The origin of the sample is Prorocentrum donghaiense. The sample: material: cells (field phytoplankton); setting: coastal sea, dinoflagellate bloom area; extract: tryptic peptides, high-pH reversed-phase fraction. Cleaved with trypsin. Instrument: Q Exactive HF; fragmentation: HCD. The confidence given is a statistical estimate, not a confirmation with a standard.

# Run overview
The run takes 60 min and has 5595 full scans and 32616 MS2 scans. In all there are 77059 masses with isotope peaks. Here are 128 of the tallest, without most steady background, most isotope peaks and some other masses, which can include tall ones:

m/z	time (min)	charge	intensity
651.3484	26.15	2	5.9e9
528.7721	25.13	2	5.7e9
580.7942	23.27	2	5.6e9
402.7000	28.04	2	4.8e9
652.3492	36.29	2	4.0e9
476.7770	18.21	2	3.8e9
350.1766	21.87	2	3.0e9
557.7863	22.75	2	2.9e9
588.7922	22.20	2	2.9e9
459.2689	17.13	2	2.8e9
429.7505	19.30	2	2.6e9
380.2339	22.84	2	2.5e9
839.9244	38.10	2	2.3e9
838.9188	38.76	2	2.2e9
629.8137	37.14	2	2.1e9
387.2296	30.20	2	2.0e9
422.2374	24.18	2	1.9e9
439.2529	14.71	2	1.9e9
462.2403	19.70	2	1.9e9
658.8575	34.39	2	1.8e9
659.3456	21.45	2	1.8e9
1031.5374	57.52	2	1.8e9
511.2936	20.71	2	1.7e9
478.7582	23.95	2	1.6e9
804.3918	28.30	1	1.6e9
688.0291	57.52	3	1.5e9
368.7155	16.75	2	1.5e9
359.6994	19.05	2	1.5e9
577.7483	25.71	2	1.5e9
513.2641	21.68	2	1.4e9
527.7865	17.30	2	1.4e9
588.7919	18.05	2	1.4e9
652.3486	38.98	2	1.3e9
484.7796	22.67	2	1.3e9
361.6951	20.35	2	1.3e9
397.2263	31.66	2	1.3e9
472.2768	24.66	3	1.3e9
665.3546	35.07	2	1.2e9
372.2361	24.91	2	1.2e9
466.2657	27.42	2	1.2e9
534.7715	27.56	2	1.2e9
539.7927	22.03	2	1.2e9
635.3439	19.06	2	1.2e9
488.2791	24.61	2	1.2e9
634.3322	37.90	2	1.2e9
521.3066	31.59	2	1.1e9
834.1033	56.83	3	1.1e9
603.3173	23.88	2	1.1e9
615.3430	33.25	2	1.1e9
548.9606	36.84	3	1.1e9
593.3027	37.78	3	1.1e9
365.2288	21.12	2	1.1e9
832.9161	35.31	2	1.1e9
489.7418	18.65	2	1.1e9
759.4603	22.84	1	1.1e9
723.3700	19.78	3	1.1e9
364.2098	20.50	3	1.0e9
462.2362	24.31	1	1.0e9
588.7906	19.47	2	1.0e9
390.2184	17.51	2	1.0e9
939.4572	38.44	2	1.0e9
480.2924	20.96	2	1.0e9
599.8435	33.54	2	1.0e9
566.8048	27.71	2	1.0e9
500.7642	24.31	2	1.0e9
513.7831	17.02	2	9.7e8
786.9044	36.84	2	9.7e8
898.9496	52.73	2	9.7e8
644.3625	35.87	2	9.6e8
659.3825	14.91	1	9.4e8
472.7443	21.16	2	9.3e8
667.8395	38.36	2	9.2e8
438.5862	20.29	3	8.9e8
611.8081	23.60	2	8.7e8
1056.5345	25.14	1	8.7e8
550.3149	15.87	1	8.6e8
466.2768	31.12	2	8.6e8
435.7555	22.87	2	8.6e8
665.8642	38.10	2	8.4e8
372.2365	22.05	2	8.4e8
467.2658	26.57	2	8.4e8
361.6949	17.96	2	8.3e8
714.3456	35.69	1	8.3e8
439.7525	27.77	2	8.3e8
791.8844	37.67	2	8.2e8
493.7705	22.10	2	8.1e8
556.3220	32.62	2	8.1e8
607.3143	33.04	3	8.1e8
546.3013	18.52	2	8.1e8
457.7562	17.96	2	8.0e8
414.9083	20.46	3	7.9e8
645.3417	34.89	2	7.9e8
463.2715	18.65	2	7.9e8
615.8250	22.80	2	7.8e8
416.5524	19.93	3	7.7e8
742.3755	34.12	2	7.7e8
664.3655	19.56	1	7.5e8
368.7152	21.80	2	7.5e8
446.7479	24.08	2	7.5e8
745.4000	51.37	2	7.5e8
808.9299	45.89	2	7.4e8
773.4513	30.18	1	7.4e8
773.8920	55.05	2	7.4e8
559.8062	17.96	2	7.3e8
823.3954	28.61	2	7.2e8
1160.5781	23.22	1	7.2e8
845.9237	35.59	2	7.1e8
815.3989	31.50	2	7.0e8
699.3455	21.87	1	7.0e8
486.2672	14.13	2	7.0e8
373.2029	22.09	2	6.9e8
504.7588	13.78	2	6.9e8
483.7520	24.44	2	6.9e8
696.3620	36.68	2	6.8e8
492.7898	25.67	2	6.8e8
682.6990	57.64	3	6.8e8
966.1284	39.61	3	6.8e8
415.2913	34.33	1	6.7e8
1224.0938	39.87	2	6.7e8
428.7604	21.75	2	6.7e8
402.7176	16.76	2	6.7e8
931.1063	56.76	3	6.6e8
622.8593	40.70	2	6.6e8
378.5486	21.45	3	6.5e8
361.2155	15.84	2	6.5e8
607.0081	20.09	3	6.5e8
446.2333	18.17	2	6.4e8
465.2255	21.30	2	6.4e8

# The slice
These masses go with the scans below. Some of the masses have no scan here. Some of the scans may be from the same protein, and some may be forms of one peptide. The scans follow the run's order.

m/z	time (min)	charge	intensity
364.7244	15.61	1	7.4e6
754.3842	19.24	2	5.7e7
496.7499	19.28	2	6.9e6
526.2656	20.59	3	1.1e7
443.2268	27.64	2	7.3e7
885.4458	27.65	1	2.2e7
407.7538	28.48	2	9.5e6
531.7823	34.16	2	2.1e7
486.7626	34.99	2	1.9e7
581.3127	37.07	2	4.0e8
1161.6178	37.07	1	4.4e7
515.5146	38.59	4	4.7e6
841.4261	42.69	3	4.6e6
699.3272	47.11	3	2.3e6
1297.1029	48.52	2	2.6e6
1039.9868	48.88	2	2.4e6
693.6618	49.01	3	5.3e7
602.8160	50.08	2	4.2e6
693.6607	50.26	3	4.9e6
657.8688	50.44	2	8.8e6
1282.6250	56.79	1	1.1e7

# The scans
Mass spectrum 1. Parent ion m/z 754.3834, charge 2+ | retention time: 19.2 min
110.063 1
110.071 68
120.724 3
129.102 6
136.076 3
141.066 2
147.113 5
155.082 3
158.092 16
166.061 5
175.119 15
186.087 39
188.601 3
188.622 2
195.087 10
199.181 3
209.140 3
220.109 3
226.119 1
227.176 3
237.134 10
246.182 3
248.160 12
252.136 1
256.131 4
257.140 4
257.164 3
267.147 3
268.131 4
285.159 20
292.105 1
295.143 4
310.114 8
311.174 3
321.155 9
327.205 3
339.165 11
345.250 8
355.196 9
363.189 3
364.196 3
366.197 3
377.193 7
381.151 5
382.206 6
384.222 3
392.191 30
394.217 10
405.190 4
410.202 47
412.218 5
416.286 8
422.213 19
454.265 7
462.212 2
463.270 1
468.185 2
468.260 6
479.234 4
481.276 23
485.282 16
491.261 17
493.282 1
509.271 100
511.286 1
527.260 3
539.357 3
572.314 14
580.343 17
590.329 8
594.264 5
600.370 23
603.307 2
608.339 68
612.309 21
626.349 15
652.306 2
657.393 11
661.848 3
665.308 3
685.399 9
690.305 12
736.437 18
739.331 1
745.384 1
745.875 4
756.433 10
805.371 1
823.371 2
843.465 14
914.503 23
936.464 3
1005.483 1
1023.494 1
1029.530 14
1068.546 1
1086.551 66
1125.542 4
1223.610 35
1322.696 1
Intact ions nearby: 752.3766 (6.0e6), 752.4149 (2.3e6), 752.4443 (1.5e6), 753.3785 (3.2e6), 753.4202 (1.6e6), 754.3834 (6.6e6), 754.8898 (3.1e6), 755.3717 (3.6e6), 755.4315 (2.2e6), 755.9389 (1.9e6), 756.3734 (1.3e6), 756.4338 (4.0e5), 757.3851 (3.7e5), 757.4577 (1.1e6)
Peak assignments: 110.071 [immonium H]; 1086.551 [y12]; 186.087 [b2]; 1223.610 [y13]; 914.503 [y10]; 612.309 [y13++]; 285.159 [b3]; 422.213 [b4]; 485.282 [y5]; 158.092 [a2]; 175.119 [y1]; 843.465 [y9]; 1029.530 [y11]; 572.314 [y6]; 195.087 [int. HG]; 394.217 [a4]; 237.134 [int. VH]; 756.433 [y8]; 355.196 [int. LSPG]; 685.399 [y7]; 310.114 [int. HGD]; 468.260 [y5-NH3]; 594.264 [b6]; 381.151 [int. HGDA]; 479.234 [b5]; 745.875 [parent-NH3++]; 405.190 [b4-NH3]; 268.131 [b3-NH3]; 155.082 [int. PG]; 209.140 [int. VH-CO]; 665.308 [b7]; 936.464 [b10]; 661.848 [y14++]; 267.147 [b3-H2O]; 311.174 [int. PGGV]; 257.164 [a3]; 603.307 [y13-H2O++]; 823.371 [b9]; 462.212 [b5-NH3]; 1068.546 [y12-H2O]; 1023.494 [b11]; 1005.483 [b11-H2O]; 1322.696 [y14]; 745.384 [parent-H2O++]
Plausible peptides:
  NAVHGDASALSPGGVR (prob. 0.99)
Protein: Serine hydroxymethyltransferase (PCOR1329_LOCUS19714, A0ABN9RD96, Prorocentrum cordatum)

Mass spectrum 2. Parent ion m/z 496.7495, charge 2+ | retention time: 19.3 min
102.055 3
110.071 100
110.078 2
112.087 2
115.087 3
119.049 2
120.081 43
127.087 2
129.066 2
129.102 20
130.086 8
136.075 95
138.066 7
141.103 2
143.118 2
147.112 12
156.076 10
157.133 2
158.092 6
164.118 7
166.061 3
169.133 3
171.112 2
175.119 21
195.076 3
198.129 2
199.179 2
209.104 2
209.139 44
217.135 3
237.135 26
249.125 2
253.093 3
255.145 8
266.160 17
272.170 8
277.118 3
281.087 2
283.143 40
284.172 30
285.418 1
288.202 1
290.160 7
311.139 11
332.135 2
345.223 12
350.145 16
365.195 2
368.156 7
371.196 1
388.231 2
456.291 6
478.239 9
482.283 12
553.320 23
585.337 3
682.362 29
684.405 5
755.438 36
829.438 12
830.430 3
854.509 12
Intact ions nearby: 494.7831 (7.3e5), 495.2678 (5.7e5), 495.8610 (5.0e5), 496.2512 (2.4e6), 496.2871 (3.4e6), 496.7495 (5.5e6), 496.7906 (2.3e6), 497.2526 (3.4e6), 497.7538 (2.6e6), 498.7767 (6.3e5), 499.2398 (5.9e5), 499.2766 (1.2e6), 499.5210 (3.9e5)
Peak assignments: 110.071 [immonium H]; 136.075 [immonium Y]; 120.081 [immonium F]; 283.143 [a2]; 682.362 [y6]; 553.320 [y5]; 175.119 [y1]; 482.283 [y4]; 345.223 [y3]; 829.438 [y7]; 311.139 [b2]; 158.092 [y1-NH3]; 102.055 [immonium E]; 277.118 [int. FE]; 209.104 [int. AH]; 143.118 [int. GI-CO]; 249.125 [int. FE-CO]; 112.087 [immonium R-NH3]; 171.112 [int. GI]; 288.202 [y2]
Plausible peptides:
  YFEAHGIR (prob. 0.99)
Protein: Rhodanese domain-containing protein (PCOR1329_LOCUS43293, A0ABN9TXI8, Prorocentrum cordatum)

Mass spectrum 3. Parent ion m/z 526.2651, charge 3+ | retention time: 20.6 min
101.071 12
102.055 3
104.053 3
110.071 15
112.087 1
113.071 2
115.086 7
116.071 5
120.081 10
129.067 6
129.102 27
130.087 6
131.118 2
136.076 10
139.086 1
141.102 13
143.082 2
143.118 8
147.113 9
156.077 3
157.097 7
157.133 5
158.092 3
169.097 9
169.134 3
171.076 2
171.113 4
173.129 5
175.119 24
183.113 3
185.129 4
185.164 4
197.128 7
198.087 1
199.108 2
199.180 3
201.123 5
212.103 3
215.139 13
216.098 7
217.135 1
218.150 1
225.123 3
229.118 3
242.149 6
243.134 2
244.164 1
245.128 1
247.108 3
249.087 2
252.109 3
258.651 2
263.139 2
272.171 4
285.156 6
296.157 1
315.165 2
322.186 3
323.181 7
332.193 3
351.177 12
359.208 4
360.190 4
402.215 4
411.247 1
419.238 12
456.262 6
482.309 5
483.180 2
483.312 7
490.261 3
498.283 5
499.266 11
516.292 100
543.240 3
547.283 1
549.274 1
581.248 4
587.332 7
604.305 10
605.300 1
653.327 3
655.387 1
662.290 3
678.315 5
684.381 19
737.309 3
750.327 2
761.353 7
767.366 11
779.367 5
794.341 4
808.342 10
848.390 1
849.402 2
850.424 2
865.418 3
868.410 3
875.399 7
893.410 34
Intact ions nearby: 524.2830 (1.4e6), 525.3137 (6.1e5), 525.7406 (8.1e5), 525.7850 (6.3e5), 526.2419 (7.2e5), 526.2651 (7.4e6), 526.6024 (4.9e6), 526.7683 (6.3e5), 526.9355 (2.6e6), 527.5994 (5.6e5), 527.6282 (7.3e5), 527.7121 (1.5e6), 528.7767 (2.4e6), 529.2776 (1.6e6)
Peak assignments: 516.292 [y4]; 893.410 [b9]; 129.102 [a2]; 175.119 [y1]; 684.381 [y6]; 110.071 [immonium H]; 141.102 [int. PA-CO]; 419.238 [y3]; 351.177 [b4]; 499.266 [y4-NH3]; 120.081 [immonium F]; 169.097 [int. PA]; 157.097 [b2]; 761.353 [b8-H2O]; 323.181 [a4]; 875.399 [b9-H2O]; 587.332 [y5]; 216.098 [int. TN]; 779.367 [b8]; 498.283 [y4-H2O]; 678.315 [b7]; 402.215 [y3-NH3]; 171.113 [int. PT-CO]; 543.240 [int. PTETN]; 212.103 [int. NP]; 865.418 [a9]; 252.109 [int. GGH]; 158.092 [y1-NH3]; 102.055 [immonium E]; 322.186 [y2]; 199.108 [int. PT]; 258.651 [y4++]; 112.087 [immonium R-NH3]; 217.135 [int. PF-CO]; 245.128 [int. PF]; 198.087 [int. TN-H2O]; 605.300 [y11-NH3++]; 549.274 [b6]; 139.086 [b2-H2O]
Plausible peptides:
  VGGHPTETNPAPPFR (prob. 0.99)
Protein: Rhodanese domain-containing protein (PCOR1329_LOCUS43293, A0ABN9TXI8, Prorocentrum cordatum)

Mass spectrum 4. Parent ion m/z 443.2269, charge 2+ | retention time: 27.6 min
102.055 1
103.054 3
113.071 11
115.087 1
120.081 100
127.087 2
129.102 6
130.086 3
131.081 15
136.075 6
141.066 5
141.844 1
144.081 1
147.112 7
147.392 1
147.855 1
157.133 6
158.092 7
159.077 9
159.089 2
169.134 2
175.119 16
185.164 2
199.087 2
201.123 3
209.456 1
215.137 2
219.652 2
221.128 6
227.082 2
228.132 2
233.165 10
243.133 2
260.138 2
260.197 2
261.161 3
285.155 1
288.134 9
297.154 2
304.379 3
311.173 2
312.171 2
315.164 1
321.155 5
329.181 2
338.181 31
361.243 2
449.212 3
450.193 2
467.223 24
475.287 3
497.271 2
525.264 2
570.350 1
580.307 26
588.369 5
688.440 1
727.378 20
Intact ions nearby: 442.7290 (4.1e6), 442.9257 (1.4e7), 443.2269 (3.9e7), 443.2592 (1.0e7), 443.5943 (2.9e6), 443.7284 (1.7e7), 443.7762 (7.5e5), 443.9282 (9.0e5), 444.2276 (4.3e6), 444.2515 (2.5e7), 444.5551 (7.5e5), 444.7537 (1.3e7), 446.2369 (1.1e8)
Peak assignments: 120.081 [immonium F]; 338.181 [y2]; 580.307 [y4]; 467.223 [y3]; 727.378 [y5]; 175.119 [y1]; 131.081 [a2]; 233.165 [int. FL-CO]; 159.077 [b2]; 288.134 [b3-H2O]; 158.092 [y1-NH3]; 136.075 [immonium Y]; 141.066 [b2-H2O]; 321.155 [y2-NH3]; 449.212 [y3-H2O]; 261.161 [int. FL]; 243.133 [int. LE]; 215.137 [int. LE-CO]; 450.193 [y3-NH3]; 102.055 [immonium E]
Plausible peptides:
  GTFLEYR (prob. 0.85)
Protein: Phosphomannomutase (PCOR1329_LOCUS83567, A0ABN9Y8Q8, Prorocentrum cordatum)

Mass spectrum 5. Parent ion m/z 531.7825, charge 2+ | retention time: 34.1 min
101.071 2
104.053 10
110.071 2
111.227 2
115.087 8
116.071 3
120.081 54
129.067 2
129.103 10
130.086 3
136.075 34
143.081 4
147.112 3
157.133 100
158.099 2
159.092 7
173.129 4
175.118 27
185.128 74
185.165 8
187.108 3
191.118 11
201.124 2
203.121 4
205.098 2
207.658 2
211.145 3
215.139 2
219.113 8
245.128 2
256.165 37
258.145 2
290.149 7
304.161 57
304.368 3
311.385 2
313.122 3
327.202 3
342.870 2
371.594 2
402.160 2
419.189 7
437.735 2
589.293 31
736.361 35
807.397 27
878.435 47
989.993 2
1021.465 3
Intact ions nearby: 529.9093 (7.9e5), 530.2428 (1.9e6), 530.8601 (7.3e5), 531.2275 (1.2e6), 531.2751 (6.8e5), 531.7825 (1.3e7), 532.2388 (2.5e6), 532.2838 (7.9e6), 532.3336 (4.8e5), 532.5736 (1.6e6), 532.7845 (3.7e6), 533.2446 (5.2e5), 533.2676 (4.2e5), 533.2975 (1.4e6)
Peak assignments: 157.133 [a2]; 185.128 [b2]; 304.161 [y2]; 120.081 [immonium F]; 878.435 [y8]; 256.165 [b3]; 736.361 [y6]; 589.293 [y5]; 175.118 [y1]; 807.397 [y7]; 191.118 [int. AF-CO]; 219.113 [int. AF]; 115.087 [int. AA-CO]; 290.149 [int. AAF]; 419.189 [y3]; 143.081 [int. AA]; 327.202 [b4]; 205.098 [int. FG]; 402.160 [y3-NH3]
Plausible peptides:
  ALAAFGLDER (prob. 0.99)
Protein: Serine hydroxymethyltransferase (PCOR1329_LOCUS19714, A0ABN9RD96, Prorocentrum cordatum)

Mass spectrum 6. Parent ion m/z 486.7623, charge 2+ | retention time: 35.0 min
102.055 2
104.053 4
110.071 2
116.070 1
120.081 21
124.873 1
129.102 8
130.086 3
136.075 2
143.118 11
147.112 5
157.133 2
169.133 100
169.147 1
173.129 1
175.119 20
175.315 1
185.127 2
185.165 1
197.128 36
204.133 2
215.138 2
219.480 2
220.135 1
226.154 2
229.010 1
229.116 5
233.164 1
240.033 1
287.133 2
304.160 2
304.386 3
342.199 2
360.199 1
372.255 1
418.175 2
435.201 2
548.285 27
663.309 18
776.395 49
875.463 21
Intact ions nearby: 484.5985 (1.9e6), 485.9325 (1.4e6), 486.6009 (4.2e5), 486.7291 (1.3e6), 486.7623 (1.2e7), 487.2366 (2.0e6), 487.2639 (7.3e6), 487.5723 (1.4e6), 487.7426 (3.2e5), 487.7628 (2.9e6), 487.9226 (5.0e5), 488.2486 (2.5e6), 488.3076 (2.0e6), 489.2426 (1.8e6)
Peak assignments: 169.133 [a2]; 776.395 [y6]; 197.128 [b2]; 548.285 [y4]; 875.463 [y7]; 175.119 [y1]; 663.309 [y5]; 229.116 [int. LD]; 104.053 [immonium M]; 102.055 [immonium E]; 435.201 [y3]; 304.160 [y2]; 287.133 [y2-NH3]; 418.175 [y3-NH3]; 342.199 [int. LDL]
Plausible peptides:
  PVLDLMER (prob. 0.99)
Protein: ATP synthase subunit gamma (PCOR1329_LOCUS287, A0ABN9PBA1, Prorocentrum cordatum)

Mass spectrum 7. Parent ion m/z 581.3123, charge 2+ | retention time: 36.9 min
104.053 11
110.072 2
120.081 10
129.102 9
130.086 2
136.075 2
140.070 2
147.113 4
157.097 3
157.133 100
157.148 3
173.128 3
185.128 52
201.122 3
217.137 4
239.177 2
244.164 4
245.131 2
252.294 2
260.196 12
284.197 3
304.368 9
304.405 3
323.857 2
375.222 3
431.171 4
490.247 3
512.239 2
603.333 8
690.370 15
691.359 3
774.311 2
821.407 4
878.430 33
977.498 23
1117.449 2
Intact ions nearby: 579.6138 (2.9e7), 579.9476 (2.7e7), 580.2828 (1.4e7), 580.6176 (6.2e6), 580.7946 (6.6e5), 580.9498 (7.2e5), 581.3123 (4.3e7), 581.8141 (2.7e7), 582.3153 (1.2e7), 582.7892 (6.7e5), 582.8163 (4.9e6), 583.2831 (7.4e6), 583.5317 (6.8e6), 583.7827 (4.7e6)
Peak assignments: 157.133 [a2]; 185.128 [b2]; 878.430 [y8]; 977.498 [y9]; 690.370 [y6]; 260.196 [y2]; 104.053 [immonium M]; 129.102 [y1-H2O]; 603.333 [y5]; 821.407 [y7]; 147.113 [y1]; 173.128 [int. SL-CO]; 201.122 [int. SL]; 157.097 [int. VG]; 490.247 [y4]; 284.197 [b3]; 375.222 [y3]; 130.086 [y1-NH3]
Plausible peptides:
  AIVGMSLDDIK (prob. 0.99)
Protein: Large ribosomal subunit protein eL24-related N-terminal domain-containing protein (PCOR1329_LOCUS27064, A0ABN9S8J8, Prorocentrum cordatum)

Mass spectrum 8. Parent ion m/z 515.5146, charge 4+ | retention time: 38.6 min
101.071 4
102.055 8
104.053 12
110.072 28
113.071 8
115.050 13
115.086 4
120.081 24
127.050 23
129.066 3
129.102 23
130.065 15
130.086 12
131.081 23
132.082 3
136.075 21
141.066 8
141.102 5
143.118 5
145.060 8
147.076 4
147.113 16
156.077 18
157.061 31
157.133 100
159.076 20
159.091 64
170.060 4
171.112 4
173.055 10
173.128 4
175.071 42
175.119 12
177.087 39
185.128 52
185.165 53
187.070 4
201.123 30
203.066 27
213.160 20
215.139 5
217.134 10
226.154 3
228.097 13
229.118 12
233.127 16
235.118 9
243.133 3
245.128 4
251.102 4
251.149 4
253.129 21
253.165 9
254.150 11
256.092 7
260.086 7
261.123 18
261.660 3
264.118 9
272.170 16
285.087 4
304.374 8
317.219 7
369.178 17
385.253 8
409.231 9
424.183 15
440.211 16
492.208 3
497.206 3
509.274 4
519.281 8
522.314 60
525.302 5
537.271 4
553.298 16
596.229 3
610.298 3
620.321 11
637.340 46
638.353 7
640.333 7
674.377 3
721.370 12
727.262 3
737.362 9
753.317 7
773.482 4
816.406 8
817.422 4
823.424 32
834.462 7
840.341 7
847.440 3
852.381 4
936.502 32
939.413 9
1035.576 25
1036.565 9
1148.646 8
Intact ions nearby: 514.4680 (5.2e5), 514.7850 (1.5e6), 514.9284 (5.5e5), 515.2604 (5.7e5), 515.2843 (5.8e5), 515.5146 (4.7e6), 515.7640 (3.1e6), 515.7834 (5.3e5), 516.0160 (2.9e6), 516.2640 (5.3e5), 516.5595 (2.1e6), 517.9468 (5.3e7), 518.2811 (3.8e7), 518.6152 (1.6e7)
Peak assignments: 157.133 [a2]; 159.091 [immonium W]; 522.314 [y4]; 185.128 [b2]; 637.340 [y5]; 823.424 [y6]; 936.502 [y7]; 110.072 [immonium H]; 1035.576 [y8]; 253.129 [y2]; 156.077 [y1]; 369.178 [b4-H2O]; 254.150 [b3-H2O]; 235.118 [y2-H2O]; 409.231 [y3]; 1148.646 [y9]; 260.086 [int. SDG]; 261.660 [y4++]; 610.298 [b12-NH3++]
Plausible peptides:
  LASDGTDNHLVLWDLRPH (prob. 0.99)
Protein: Serine hydroxymethyltransferase (PCOR1329_LOCUS19714, A0ABN9RD96, Prorocentrum cordatum)

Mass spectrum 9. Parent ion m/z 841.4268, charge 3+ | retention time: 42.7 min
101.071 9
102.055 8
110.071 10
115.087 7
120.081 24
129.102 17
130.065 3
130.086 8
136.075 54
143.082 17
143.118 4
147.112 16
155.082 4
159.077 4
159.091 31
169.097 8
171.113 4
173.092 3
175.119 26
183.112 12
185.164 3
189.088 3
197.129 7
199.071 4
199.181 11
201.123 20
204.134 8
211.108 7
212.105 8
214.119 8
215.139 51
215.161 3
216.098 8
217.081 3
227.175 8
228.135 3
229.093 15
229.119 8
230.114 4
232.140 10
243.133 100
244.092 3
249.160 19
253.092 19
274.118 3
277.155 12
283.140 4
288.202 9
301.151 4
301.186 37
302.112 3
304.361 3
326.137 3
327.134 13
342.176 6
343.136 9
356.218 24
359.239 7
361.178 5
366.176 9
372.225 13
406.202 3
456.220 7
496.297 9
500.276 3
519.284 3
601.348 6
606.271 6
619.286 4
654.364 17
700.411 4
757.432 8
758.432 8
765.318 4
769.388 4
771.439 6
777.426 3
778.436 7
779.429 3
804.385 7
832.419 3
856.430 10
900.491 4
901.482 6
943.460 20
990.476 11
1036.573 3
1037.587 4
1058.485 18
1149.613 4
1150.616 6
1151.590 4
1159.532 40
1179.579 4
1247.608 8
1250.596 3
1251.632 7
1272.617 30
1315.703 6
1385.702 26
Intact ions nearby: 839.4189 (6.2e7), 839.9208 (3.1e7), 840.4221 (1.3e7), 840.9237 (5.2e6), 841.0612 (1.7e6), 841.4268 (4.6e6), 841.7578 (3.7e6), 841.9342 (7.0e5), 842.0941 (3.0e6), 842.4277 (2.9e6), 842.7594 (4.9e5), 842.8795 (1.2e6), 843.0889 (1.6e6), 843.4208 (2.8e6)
Peak assignments: 243.133 [b2]; 136.075 [immonium Y]; 215.139 [a2]; 1159.532 [y11]; 1272.617 [y12]; 1385.702 [y13]; 175.119 [y1]; 356.218 [b3]; 943.460 [y9]; 249.160 [int. LY-CO]; 1058.485 [y10]; 654.364 [y6]; 229.093 [int. NN]; 327.134 [int. YY]; 277.155 [int. LY]; 199.181 [int. IL-CO]; 856.430 [y8]; 110.071 [immonium H]; 288.202 [y2]; 343.136 [int. NNN]; 496.297 [y4]; 102.055 [immonium E]; 227.175 [int. IL]; 359.239 [y3]; 456.220 [int. NNNI]; 342.176 [int. NNI]; 159.077 [int. SA]; 199.071 [int. TD-H2O]; 769.388 [y7]; 228.135 [int. NI]; 189.088 [int. TD-CO]; 217.081 [int. TD]; 519.284 [b4]
Plausible peptides:
  LELYYNNNILLTDSSDSAHALR (prob. 0.90)
Protein: Uncharacterized protein (PCOR1329_LOCUS69103, A0ABN9WNT2, Prorocentrum cordatum)

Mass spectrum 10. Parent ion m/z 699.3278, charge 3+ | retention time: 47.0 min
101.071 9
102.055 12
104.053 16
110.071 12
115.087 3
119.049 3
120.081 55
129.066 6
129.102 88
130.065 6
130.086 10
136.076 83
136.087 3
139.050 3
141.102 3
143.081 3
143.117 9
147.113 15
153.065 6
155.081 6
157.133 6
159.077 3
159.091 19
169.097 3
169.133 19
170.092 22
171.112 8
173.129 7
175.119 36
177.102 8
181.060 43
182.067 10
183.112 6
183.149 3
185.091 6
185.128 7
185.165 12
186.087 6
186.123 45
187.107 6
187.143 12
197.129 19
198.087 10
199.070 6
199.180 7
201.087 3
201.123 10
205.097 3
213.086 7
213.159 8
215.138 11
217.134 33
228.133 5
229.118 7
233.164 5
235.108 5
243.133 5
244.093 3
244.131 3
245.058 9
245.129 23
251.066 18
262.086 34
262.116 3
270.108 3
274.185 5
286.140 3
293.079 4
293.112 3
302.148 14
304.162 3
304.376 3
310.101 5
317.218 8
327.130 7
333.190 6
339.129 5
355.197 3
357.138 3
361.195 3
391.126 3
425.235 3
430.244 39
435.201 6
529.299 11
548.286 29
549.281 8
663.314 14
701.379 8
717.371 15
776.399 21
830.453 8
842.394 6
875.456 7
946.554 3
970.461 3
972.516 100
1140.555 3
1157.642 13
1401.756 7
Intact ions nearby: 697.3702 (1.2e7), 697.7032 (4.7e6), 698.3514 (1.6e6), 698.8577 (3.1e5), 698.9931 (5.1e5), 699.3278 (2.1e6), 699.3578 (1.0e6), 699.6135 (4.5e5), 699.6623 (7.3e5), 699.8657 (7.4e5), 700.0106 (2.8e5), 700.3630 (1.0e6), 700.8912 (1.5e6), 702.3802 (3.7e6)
Peak assignments: 972.516 [y8]; 120.081 [immonium F]; 430.244 [int. PFGK]; 175.119 [y1]; 262.086 [b2]; 548.286 [y4]; 776.399 [y6]; 104.053 [immonium M]; 302.148 [int. PFG]; 663.314 [y5]; 1157.642 [y10]; 102.055 [immonium E]; 198.087 [b2-CH4SO]; 245.058 [b2-NH3]; 701.379 [y12++]; 1401.756 [y12]; 327.130 [b3-CH4SO]; 875.456 [y7]; 333.190 [int. FGK]; 435.201 [y3]; 304.162 [y2]; 391.126 [b3]
Plausible peptides:
  NM[Oxidation]EN[Deamidated]GMPFGKPVLDLMER isolated at M+1 (prob. 0.90)
Protein: ATP synthase subunit gamma (PCOR1329_LOCUS287, A0ABN9PBA1, Prorocentrum cordatum)

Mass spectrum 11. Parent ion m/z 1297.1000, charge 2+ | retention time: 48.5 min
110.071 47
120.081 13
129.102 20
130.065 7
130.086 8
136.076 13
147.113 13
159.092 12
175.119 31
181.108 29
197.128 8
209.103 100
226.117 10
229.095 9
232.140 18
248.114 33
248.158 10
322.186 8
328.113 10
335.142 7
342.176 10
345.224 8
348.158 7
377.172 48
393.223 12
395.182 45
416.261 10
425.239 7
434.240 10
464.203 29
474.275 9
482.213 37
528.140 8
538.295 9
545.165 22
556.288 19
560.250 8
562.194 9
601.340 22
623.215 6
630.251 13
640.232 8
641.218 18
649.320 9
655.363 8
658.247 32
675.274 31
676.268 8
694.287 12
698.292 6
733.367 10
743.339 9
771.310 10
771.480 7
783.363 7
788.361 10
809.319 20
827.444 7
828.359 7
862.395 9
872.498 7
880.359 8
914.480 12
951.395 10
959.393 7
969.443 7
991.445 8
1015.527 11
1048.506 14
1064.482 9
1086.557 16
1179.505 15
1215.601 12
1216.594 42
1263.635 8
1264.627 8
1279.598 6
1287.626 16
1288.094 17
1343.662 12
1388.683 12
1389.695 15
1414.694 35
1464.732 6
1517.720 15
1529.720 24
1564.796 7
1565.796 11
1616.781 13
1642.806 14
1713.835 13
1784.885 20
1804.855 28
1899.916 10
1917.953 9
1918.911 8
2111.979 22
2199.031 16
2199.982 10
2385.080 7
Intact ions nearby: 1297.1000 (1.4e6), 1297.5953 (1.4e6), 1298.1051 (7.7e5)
Peak assignments: none made
Plausible peptides: none found

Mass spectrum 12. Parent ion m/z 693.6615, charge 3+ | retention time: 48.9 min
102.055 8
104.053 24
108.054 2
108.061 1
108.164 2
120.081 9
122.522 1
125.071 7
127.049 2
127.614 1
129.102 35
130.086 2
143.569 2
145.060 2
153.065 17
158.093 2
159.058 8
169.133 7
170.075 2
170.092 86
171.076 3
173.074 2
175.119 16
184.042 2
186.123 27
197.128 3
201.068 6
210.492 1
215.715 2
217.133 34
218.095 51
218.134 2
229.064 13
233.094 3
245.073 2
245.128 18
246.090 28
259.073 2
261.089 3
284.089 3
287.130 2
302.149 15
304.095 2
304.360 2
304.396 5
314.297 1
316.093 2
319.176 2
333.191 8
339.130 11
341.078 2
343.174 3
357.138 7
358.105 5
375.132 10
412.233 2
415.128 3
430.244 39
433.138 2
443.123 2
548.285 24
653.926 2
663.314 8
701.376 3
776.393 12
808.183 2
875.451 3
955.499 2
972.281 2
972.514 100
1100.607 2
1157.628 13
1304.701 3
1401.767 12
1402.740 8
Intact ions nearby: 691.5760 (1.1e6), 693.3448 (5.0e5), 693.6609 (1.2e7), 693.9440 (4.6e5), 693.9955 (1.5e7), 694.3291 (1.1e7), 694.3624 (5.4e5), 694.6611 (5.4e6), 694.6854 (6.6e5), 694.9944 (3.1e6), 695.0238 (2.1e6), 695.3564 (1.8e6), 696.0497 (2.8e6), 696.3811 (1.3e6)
Compared with scan 6, this peptide measures about 1106.45 Da heavier. The peaks in common include that scan's y1, y4, y5 and y6.
Peak assignments: 972.514 [y8]; 218.095 [a2]; 430.244 [int. PFGK]; 217.133 [int. PF-CO]; 246.090 [b2]; 186.123 [int. GK]; 104.053 [immonium M]; 548.285 [y4]; 245.128 [int. PF]; 175.119 [y1]; 302.149 [int. PFG]; 229.064 [b2-NH3]; 1157.628 [y10]; 776.393 [y6]; 375.132 [b3]; 120.081 [immonium F]; 102.055 [immonium E]; 333.191 [int. FGK]; 663.314 [y5]; 169.133 [int. PV-CO]; 358.105 [b3-NH3]; 233.094 [int. ME-CO]; 701.376 [y12++]; 1304.701 [y11]; 197.128 [int. PV]; 261.089 [int. ME]; 1100.607 [y9]; 433.138 [int. MEN[Deamidated]G]; 304.095 [int. N[Deamidated]GM]; 287.130 [y2-NH3]; 158.093 [y1-NH3]; 955.499 [y8-NH3]
Plausible peptides:
  NMEN[Deamidated]GMPFGKPVLDLMER (prob. 0.90)
Protein: ATP synthase subunit gamma (PCOR1329_LOCUS287, A0ABN9PBA1, Prorocentrum cordatum)

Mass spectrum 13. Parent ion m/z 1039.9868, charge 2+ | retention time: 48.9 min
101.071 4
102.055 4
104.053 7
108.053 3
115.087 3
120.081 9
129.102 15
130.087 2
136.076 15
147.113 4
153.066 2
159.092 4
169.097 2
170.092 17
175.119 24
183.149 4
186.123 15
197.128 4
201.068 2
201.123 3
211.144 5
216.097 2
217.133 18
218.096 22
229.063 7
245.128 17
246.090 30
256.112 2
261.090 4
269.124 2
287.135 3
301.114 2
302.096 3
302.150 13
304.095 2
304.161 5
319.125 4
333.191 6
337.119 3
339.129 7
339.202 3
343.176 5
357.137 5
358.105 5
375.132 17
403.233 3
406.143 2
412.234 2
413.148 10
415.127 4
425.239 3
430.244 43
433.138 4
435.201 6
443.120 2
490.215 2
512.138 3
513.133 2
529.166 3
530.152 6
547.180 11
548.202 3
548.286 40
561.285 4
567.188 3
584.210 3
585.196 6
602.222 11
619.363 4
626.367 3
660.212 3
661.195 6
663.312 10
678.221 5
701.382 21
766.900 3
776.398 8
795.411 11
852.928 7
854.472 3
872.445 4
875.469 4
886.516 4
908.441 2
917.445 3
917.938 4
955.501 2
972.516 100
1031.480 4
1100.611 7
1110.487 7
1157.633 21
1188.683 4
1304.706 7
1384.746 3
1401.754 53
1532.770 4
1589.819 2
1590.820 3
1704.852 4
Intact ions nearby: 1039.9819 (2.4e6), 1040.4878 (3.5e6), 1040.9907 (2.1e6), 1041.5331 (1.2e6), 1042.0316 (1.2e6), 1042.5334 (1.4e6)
The same neutral mass as scan 12, in a different charge state and at about the same time. The peaks in common include that scan's y4, y5, y6, y8, y9, y10, y11 and y12++.
Peak assignments: 972.516 [y8]; 1401.754 [y12]; 430.244 [int. PFGK]; 548.286 [y4]; 246.090 [b2]; 175.119 [y1]; 218.096 [a2]; 1157.633 [y10]; 701.382 [y12++]; 217.133 [int. PF-CO]; 245.128 [int. PF]; 375.132 [b3]; 186.123 [int. GK]; 302.150 [int. PFG]; 547.180 [b5]; 795.411 [y14++]; 663.312 [y5]; 120.081 [immonium F]; 776.398 [y6]; 229.063 [b2-NH3]; 852.928 [y15++]; 104.053 [immonium M]; 1100.611 [y9]; 1304.706 [y11]; 333.191 [int. FGK]; 530.152 [b5-NH3]; 435.201 [y3]; 661.195 [b6-NH3]; 358.105 [b3-NH3]; 304.161 [y2]; 678.221 [b6]; 1704.852 [y15]; 261.090 [int. ME]; 433.138 [int. MEN[Deamidated]G]; 197.128 [int. PV]; 1031.480 [parent-NH3++]; 102.055 [immonium E]; 875.469 [y7]; 917.938 [y16++ iso1]; 766.900 [y13++]; 302.096 [int. EN[Deamidated]G]; 287.135 [y2-NH3]; 660.212 [b6-H2O]; 1590.820 [y14 iso1]; 917.445 [y16++]; 626.367 [int. PFGKPV]; 529.166 [b5-H2O]; 425.239 [int. PVLD]; 304.095 [int. N[Deamidated]GM]; 1589.819 [y14]; 908.441 [y16-H2O++]
Plausible peptides:
  NMEN[Deamidated]GMPFGKPVLDLMER (prob. 0.99)
Protein: ATP synthase subunit gamma (PCOR1329_LOCUS287, A0ABN9PBA1, Prorocentrum cordatum)

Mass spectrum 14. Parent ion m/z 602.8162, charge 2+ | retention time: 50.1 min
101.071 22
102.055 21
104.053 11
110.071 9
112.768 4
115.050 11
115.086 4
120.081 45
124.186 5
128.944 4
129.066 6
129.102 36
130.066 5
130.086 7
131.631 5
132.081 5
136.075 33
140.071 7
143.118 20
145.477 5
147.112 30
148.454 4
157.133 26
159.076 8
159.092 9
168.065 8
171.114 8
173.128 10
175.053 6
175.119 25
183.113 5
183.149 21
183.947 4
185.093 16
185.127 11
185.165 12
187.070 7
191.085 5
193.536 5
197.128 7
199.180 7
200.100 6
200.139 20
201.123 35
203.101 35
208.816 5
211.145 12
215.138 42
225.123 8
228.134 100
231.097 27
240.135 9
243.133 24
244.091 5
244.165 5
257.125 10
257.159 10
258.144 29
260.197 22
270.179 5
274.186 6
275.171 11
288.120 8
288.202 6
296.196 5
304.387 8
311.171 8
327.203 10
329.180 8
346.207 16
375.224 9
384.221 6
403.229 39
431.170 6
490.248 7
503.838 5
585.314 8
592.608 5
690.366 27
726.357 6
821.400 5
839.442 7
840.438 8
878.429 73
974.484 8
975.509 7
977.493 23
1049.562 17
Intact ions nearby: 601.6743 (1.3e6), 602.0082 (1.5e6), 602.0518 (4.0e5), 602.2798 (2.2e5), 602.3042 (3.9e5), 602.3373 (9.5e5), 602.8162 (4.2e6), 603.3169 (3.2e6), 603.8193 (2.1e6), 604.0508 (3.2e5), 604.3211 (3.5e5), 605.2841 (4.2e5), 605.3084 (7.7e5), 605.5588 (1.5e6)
Against scan 7, this peptide measures about 43.01 Da heavier. The peaks in common include that scan's y1, y2, y3, y4, y6, y7, y8 and y9. Shifted by that mass: scan 7's b2 to 228.134, b3 to 327.203.
Peak assignments: 228.134 [b2]; 878.429 [y8]; 129.102 [y1-H2O]; 147.112 [y1]; 690.366 [y6]; 977.493 [y9]; 260.197 [y2]; 200.139 [a2]; 115.050 [b1]; 104.053 [immonium M]; 327.203 [b3]; 375.224 [y3]; 130.086 [y1-NH3]; 490.248 [y4]; 384.221 [b4]; 270.179 [int. IVG]; 821.400 [y7]
Plausible peptides:
  [Carbamyl]-AIVGMSLDDIK (prob. 0.85)
Protein: Large ribosomal subunit protein eL24-related N-terminal domain-containing protein (PCOR1329_LOCUS27064, A0ABN9S8J8, Prorocentrum cordatum)

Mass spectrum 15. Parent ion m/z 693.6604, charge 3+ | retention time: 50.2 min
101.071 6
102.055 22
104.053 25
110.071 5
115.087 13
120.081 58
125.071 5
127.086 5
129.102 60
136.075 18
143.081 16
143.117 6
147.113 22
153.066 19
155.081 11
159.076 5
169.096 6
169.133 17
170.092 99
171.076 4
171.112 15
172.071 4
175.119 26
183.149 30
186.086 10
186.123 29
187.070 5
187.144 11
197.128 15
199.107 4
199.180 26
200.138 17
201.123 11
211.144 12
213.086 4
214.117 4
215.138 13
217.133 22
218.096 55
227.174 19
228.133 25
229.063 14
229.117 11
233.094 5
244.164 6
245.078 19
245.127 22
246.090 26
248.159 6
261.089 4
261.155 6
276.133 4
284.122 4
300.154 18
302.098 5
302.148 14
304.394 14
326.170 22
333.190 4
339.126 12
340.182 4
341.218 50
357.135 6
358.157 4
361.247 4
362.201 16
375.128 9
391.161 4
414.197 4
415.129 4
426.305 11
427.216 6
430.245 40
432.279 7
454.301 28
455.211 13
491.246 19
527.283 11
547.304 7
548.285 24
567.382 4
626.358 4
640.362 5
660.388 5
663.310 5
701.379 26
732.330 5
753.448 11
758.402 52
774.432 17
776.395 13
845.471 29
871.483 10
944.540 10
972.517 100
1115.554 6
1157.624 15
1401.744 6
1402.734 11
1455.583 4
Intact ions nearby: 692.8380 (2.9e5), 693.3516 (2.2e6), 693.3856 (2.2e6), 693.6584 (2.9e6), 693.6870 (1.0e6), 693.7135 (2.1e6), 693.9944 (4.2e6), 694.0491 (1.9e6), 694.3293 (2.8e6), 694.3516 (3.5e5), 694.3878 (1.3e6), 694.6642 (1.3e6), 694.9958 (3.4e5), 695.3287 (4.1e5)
The same neutral mass as scan 13, at another charge. Recurring here: scan 13's y1, y4, y5, y6, y8, y10, y12 and y12++.
Peak assignments: 972.517 [y8]; 120.081 [immonium F]; 218.096 [a2]; 430.245 [int. PFGK]; 246.090 [b2]; 175.119 [y1]; 701.379 [y12++]; 104.053 [immonium M]; 548.285 [y4]; 102.055 [immonium E]; 1157.624 [y10]; 229.063 [b2-NH3]; 302.148 [int. PFG]; 776.395 [y6]; 375.128 [b3]; 1401.744 [y12]; 663.310 [y5]; 302.098 [int. EN[Deamidated]G]; 333.190 [int. FGK]
Plausible peptides:
  NMEN[Deamidated]GMPFGKPVLDLMER (prob. 0.90)
Protein: ATP synthase subunit gamma (PCOR1329_LOCUS287, A0ABN9PBA1, Prorocentrum cordatum)

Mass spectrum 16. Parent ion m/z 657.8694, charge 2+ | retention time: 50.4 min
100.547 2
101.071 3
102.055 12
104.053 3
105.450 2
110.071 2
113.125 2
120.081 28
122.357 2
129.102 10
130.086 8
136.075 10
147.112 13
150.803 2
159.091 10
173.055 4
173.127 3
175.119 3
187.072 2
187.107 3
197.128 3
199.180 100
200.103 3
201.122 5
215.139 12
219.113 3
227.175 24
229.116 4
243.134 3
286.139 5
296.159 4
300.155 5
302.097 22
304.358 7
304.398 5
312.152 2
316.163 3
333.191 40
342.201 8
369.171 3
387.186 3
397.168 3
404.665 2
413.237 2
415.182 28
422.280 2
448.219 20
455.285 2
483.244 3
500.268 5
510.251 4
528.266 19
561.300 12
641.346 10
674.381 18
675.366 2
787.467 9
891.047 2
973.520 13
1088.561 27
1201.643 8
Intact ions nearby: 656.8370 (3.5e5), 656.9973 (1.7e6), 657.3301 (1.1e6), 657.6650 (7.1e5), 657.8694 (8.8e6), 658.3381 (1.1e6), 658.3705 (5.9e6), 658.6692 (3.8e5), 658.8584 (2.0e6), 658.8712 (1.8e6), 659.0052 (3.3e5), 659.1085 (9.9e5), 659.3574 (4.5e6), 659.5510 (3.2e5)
Peak assignments: 199.180 [a2]; 333.191 [y2]; 415.182 [int. LDGE]; 1088.561 [y9]; 227.175 [b2]; 302.097 [int. DGE]; 448.219 [y3]; 528.266 [b5]; 674.381 [y5]; 147.112 [y1]; 973.520 [y8]; 215.139 [int. EI-CO]; 561.300 [y4]; 102.055 [immonium E]; 159.091 [immonium W]; 129.102 [y1-H2O]; 641.346 [b6]; 787.467 [y6]; 342.201 [b3]; 130.086 [y1-NH3]; 1201.643 [y10]; 201.122 [int. LD-CO]; 500.268 [a5]; 300.155 [int. GEI]; 286.139 [int. LDG]; 229.116 [int. LD]; 173.055 [int. DG]; 510.251 [b5-H2O]; 316.163 [y2-NH3]; 243.134 [int. EI]; 187.072 [int. GE]; 413.237 [int. GEIL]; 455.285 [int. ILID]
Plausible peptides:
  ILDGEILIDWK (prob. 0.99)
Protein: Uncharacterized protein (PCOR1329_LOCUS85276, A0ABN9YEX1, Prorocentrum cordatum)

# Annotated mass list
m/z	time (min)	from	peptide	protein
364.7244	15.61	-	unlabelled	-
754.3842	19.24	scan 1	NAVHGDASALSPGGVR	Serine hydroxymethyltransferase (A0ABN9RD96)
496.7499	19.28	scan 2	YFEAHGIR	Rhodanese domain-containing protein (A0ABN9TXI8)
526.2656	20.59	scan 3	VGGHPTETNPAPPFR	Rhodanese domain-containing protein (A0ABN9TXI8)
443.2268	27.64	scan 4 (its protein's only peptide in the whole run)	GTFLEYR	Phosphomannomutase (A0ABN9Y8Q8) (rests on one peptide)
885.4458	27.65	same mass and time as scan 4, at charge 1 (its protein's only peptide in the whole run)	GTFLEYR	Phosphomannomutase (A0ABN9Y8Q8) (rests on one peptide)
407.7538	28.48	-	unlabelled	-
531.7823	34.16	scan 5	ALAAFGLDER	Serine hydroxymethyltransferase (A0ABN9RD96)
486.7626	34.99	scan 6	PVLDLMER	ATP synthase subunit gamma (A0ABN9PBA1)
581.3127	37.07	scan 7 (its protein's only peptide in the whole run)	AIVGMSLDDIK	Large ribosomal subunit protein eL24-related N-terminal domain-containing protein (A0ABN9S8J8) (rests on one peptide)
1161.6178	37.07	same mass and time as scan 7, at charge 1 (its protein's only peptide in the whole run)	AIVGMSLDDIK	Large ribosomal subunit protein eL24-related N-terminal domain-containing protein (A0ABN9S8J8) (rests on one peptide)
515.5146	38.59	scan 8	LASDGTDNHLVLWDLRPH	Serine hydroxymethyltransferase (A0ABN9RD96)
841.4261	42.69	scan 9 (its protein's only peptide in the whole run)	LELYYNNNILLTDSSDSAHALR	Uncharacterized protein (A0ABN9WNT2) (rests on one peptide)
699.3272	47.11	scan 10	NM[Oxidation]EN[Deamidated]GMPFGKPVLDLMER isolated at M+1	ATP synthase subunit gamma (A0ABN9PBA1)
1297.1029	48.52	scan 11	unlabelled	-
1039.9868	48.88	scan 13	NMEN[Deamidated]GMPFGKPVLDLMER	ATP synthase subunit gamma (A0ABN9PBA1)
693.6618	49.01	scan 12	NMEN[Deamidated]GMPFGKPVLDLMER	ATP synthase subunit gamma (A0ABN9PBA1)
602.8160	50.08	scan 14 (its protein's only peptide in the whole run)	[Carbamyl]-AIVGMSLDDIK	Large ribosomal subunit protein eL24-related N-terminal domain-containing protein (A0ABN9S8J8) (rests on one peptide)
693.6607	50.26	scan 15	NMEN[Deamidated]GMPFGKPVLDLMER	ATP synthase subunit gamma (A0ABN9PBA1)
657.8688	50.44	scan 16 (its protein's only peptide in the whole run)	ILDGEILIDWK	Uncharacterized protein (A0ABN9YEX1) (rests on one peptide)
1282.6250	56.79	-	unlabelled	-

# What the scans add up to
- Scans 1, 5 and 8: 3 peptides of Serine hydroxymethyltransferase (PCOR1329_LOCUS19714, A0ABN9RD96, Prorocentrum cordatum). These scans cover residues 218-227, 457-474 and 495-510 of its 583 residues.
- Scans 2 and 3: 2 peptides of Rhodanese domain-containing protein (PCOR1329_LOCUS43293, A0ABN9TXI8, Prorocentrum cordatum). These scans cover residues 1275-1289 and 1480-1487 of its 1870 residues.
- Scans 6, 10, 12, 13 and 15: 2 peptides of ATP synthase subunit gamma (PCOR1329_LOCUS287, A0ABN9PBA1, Prorocentrum cordatum). These scans cover residues 77-94 of its 316 residues.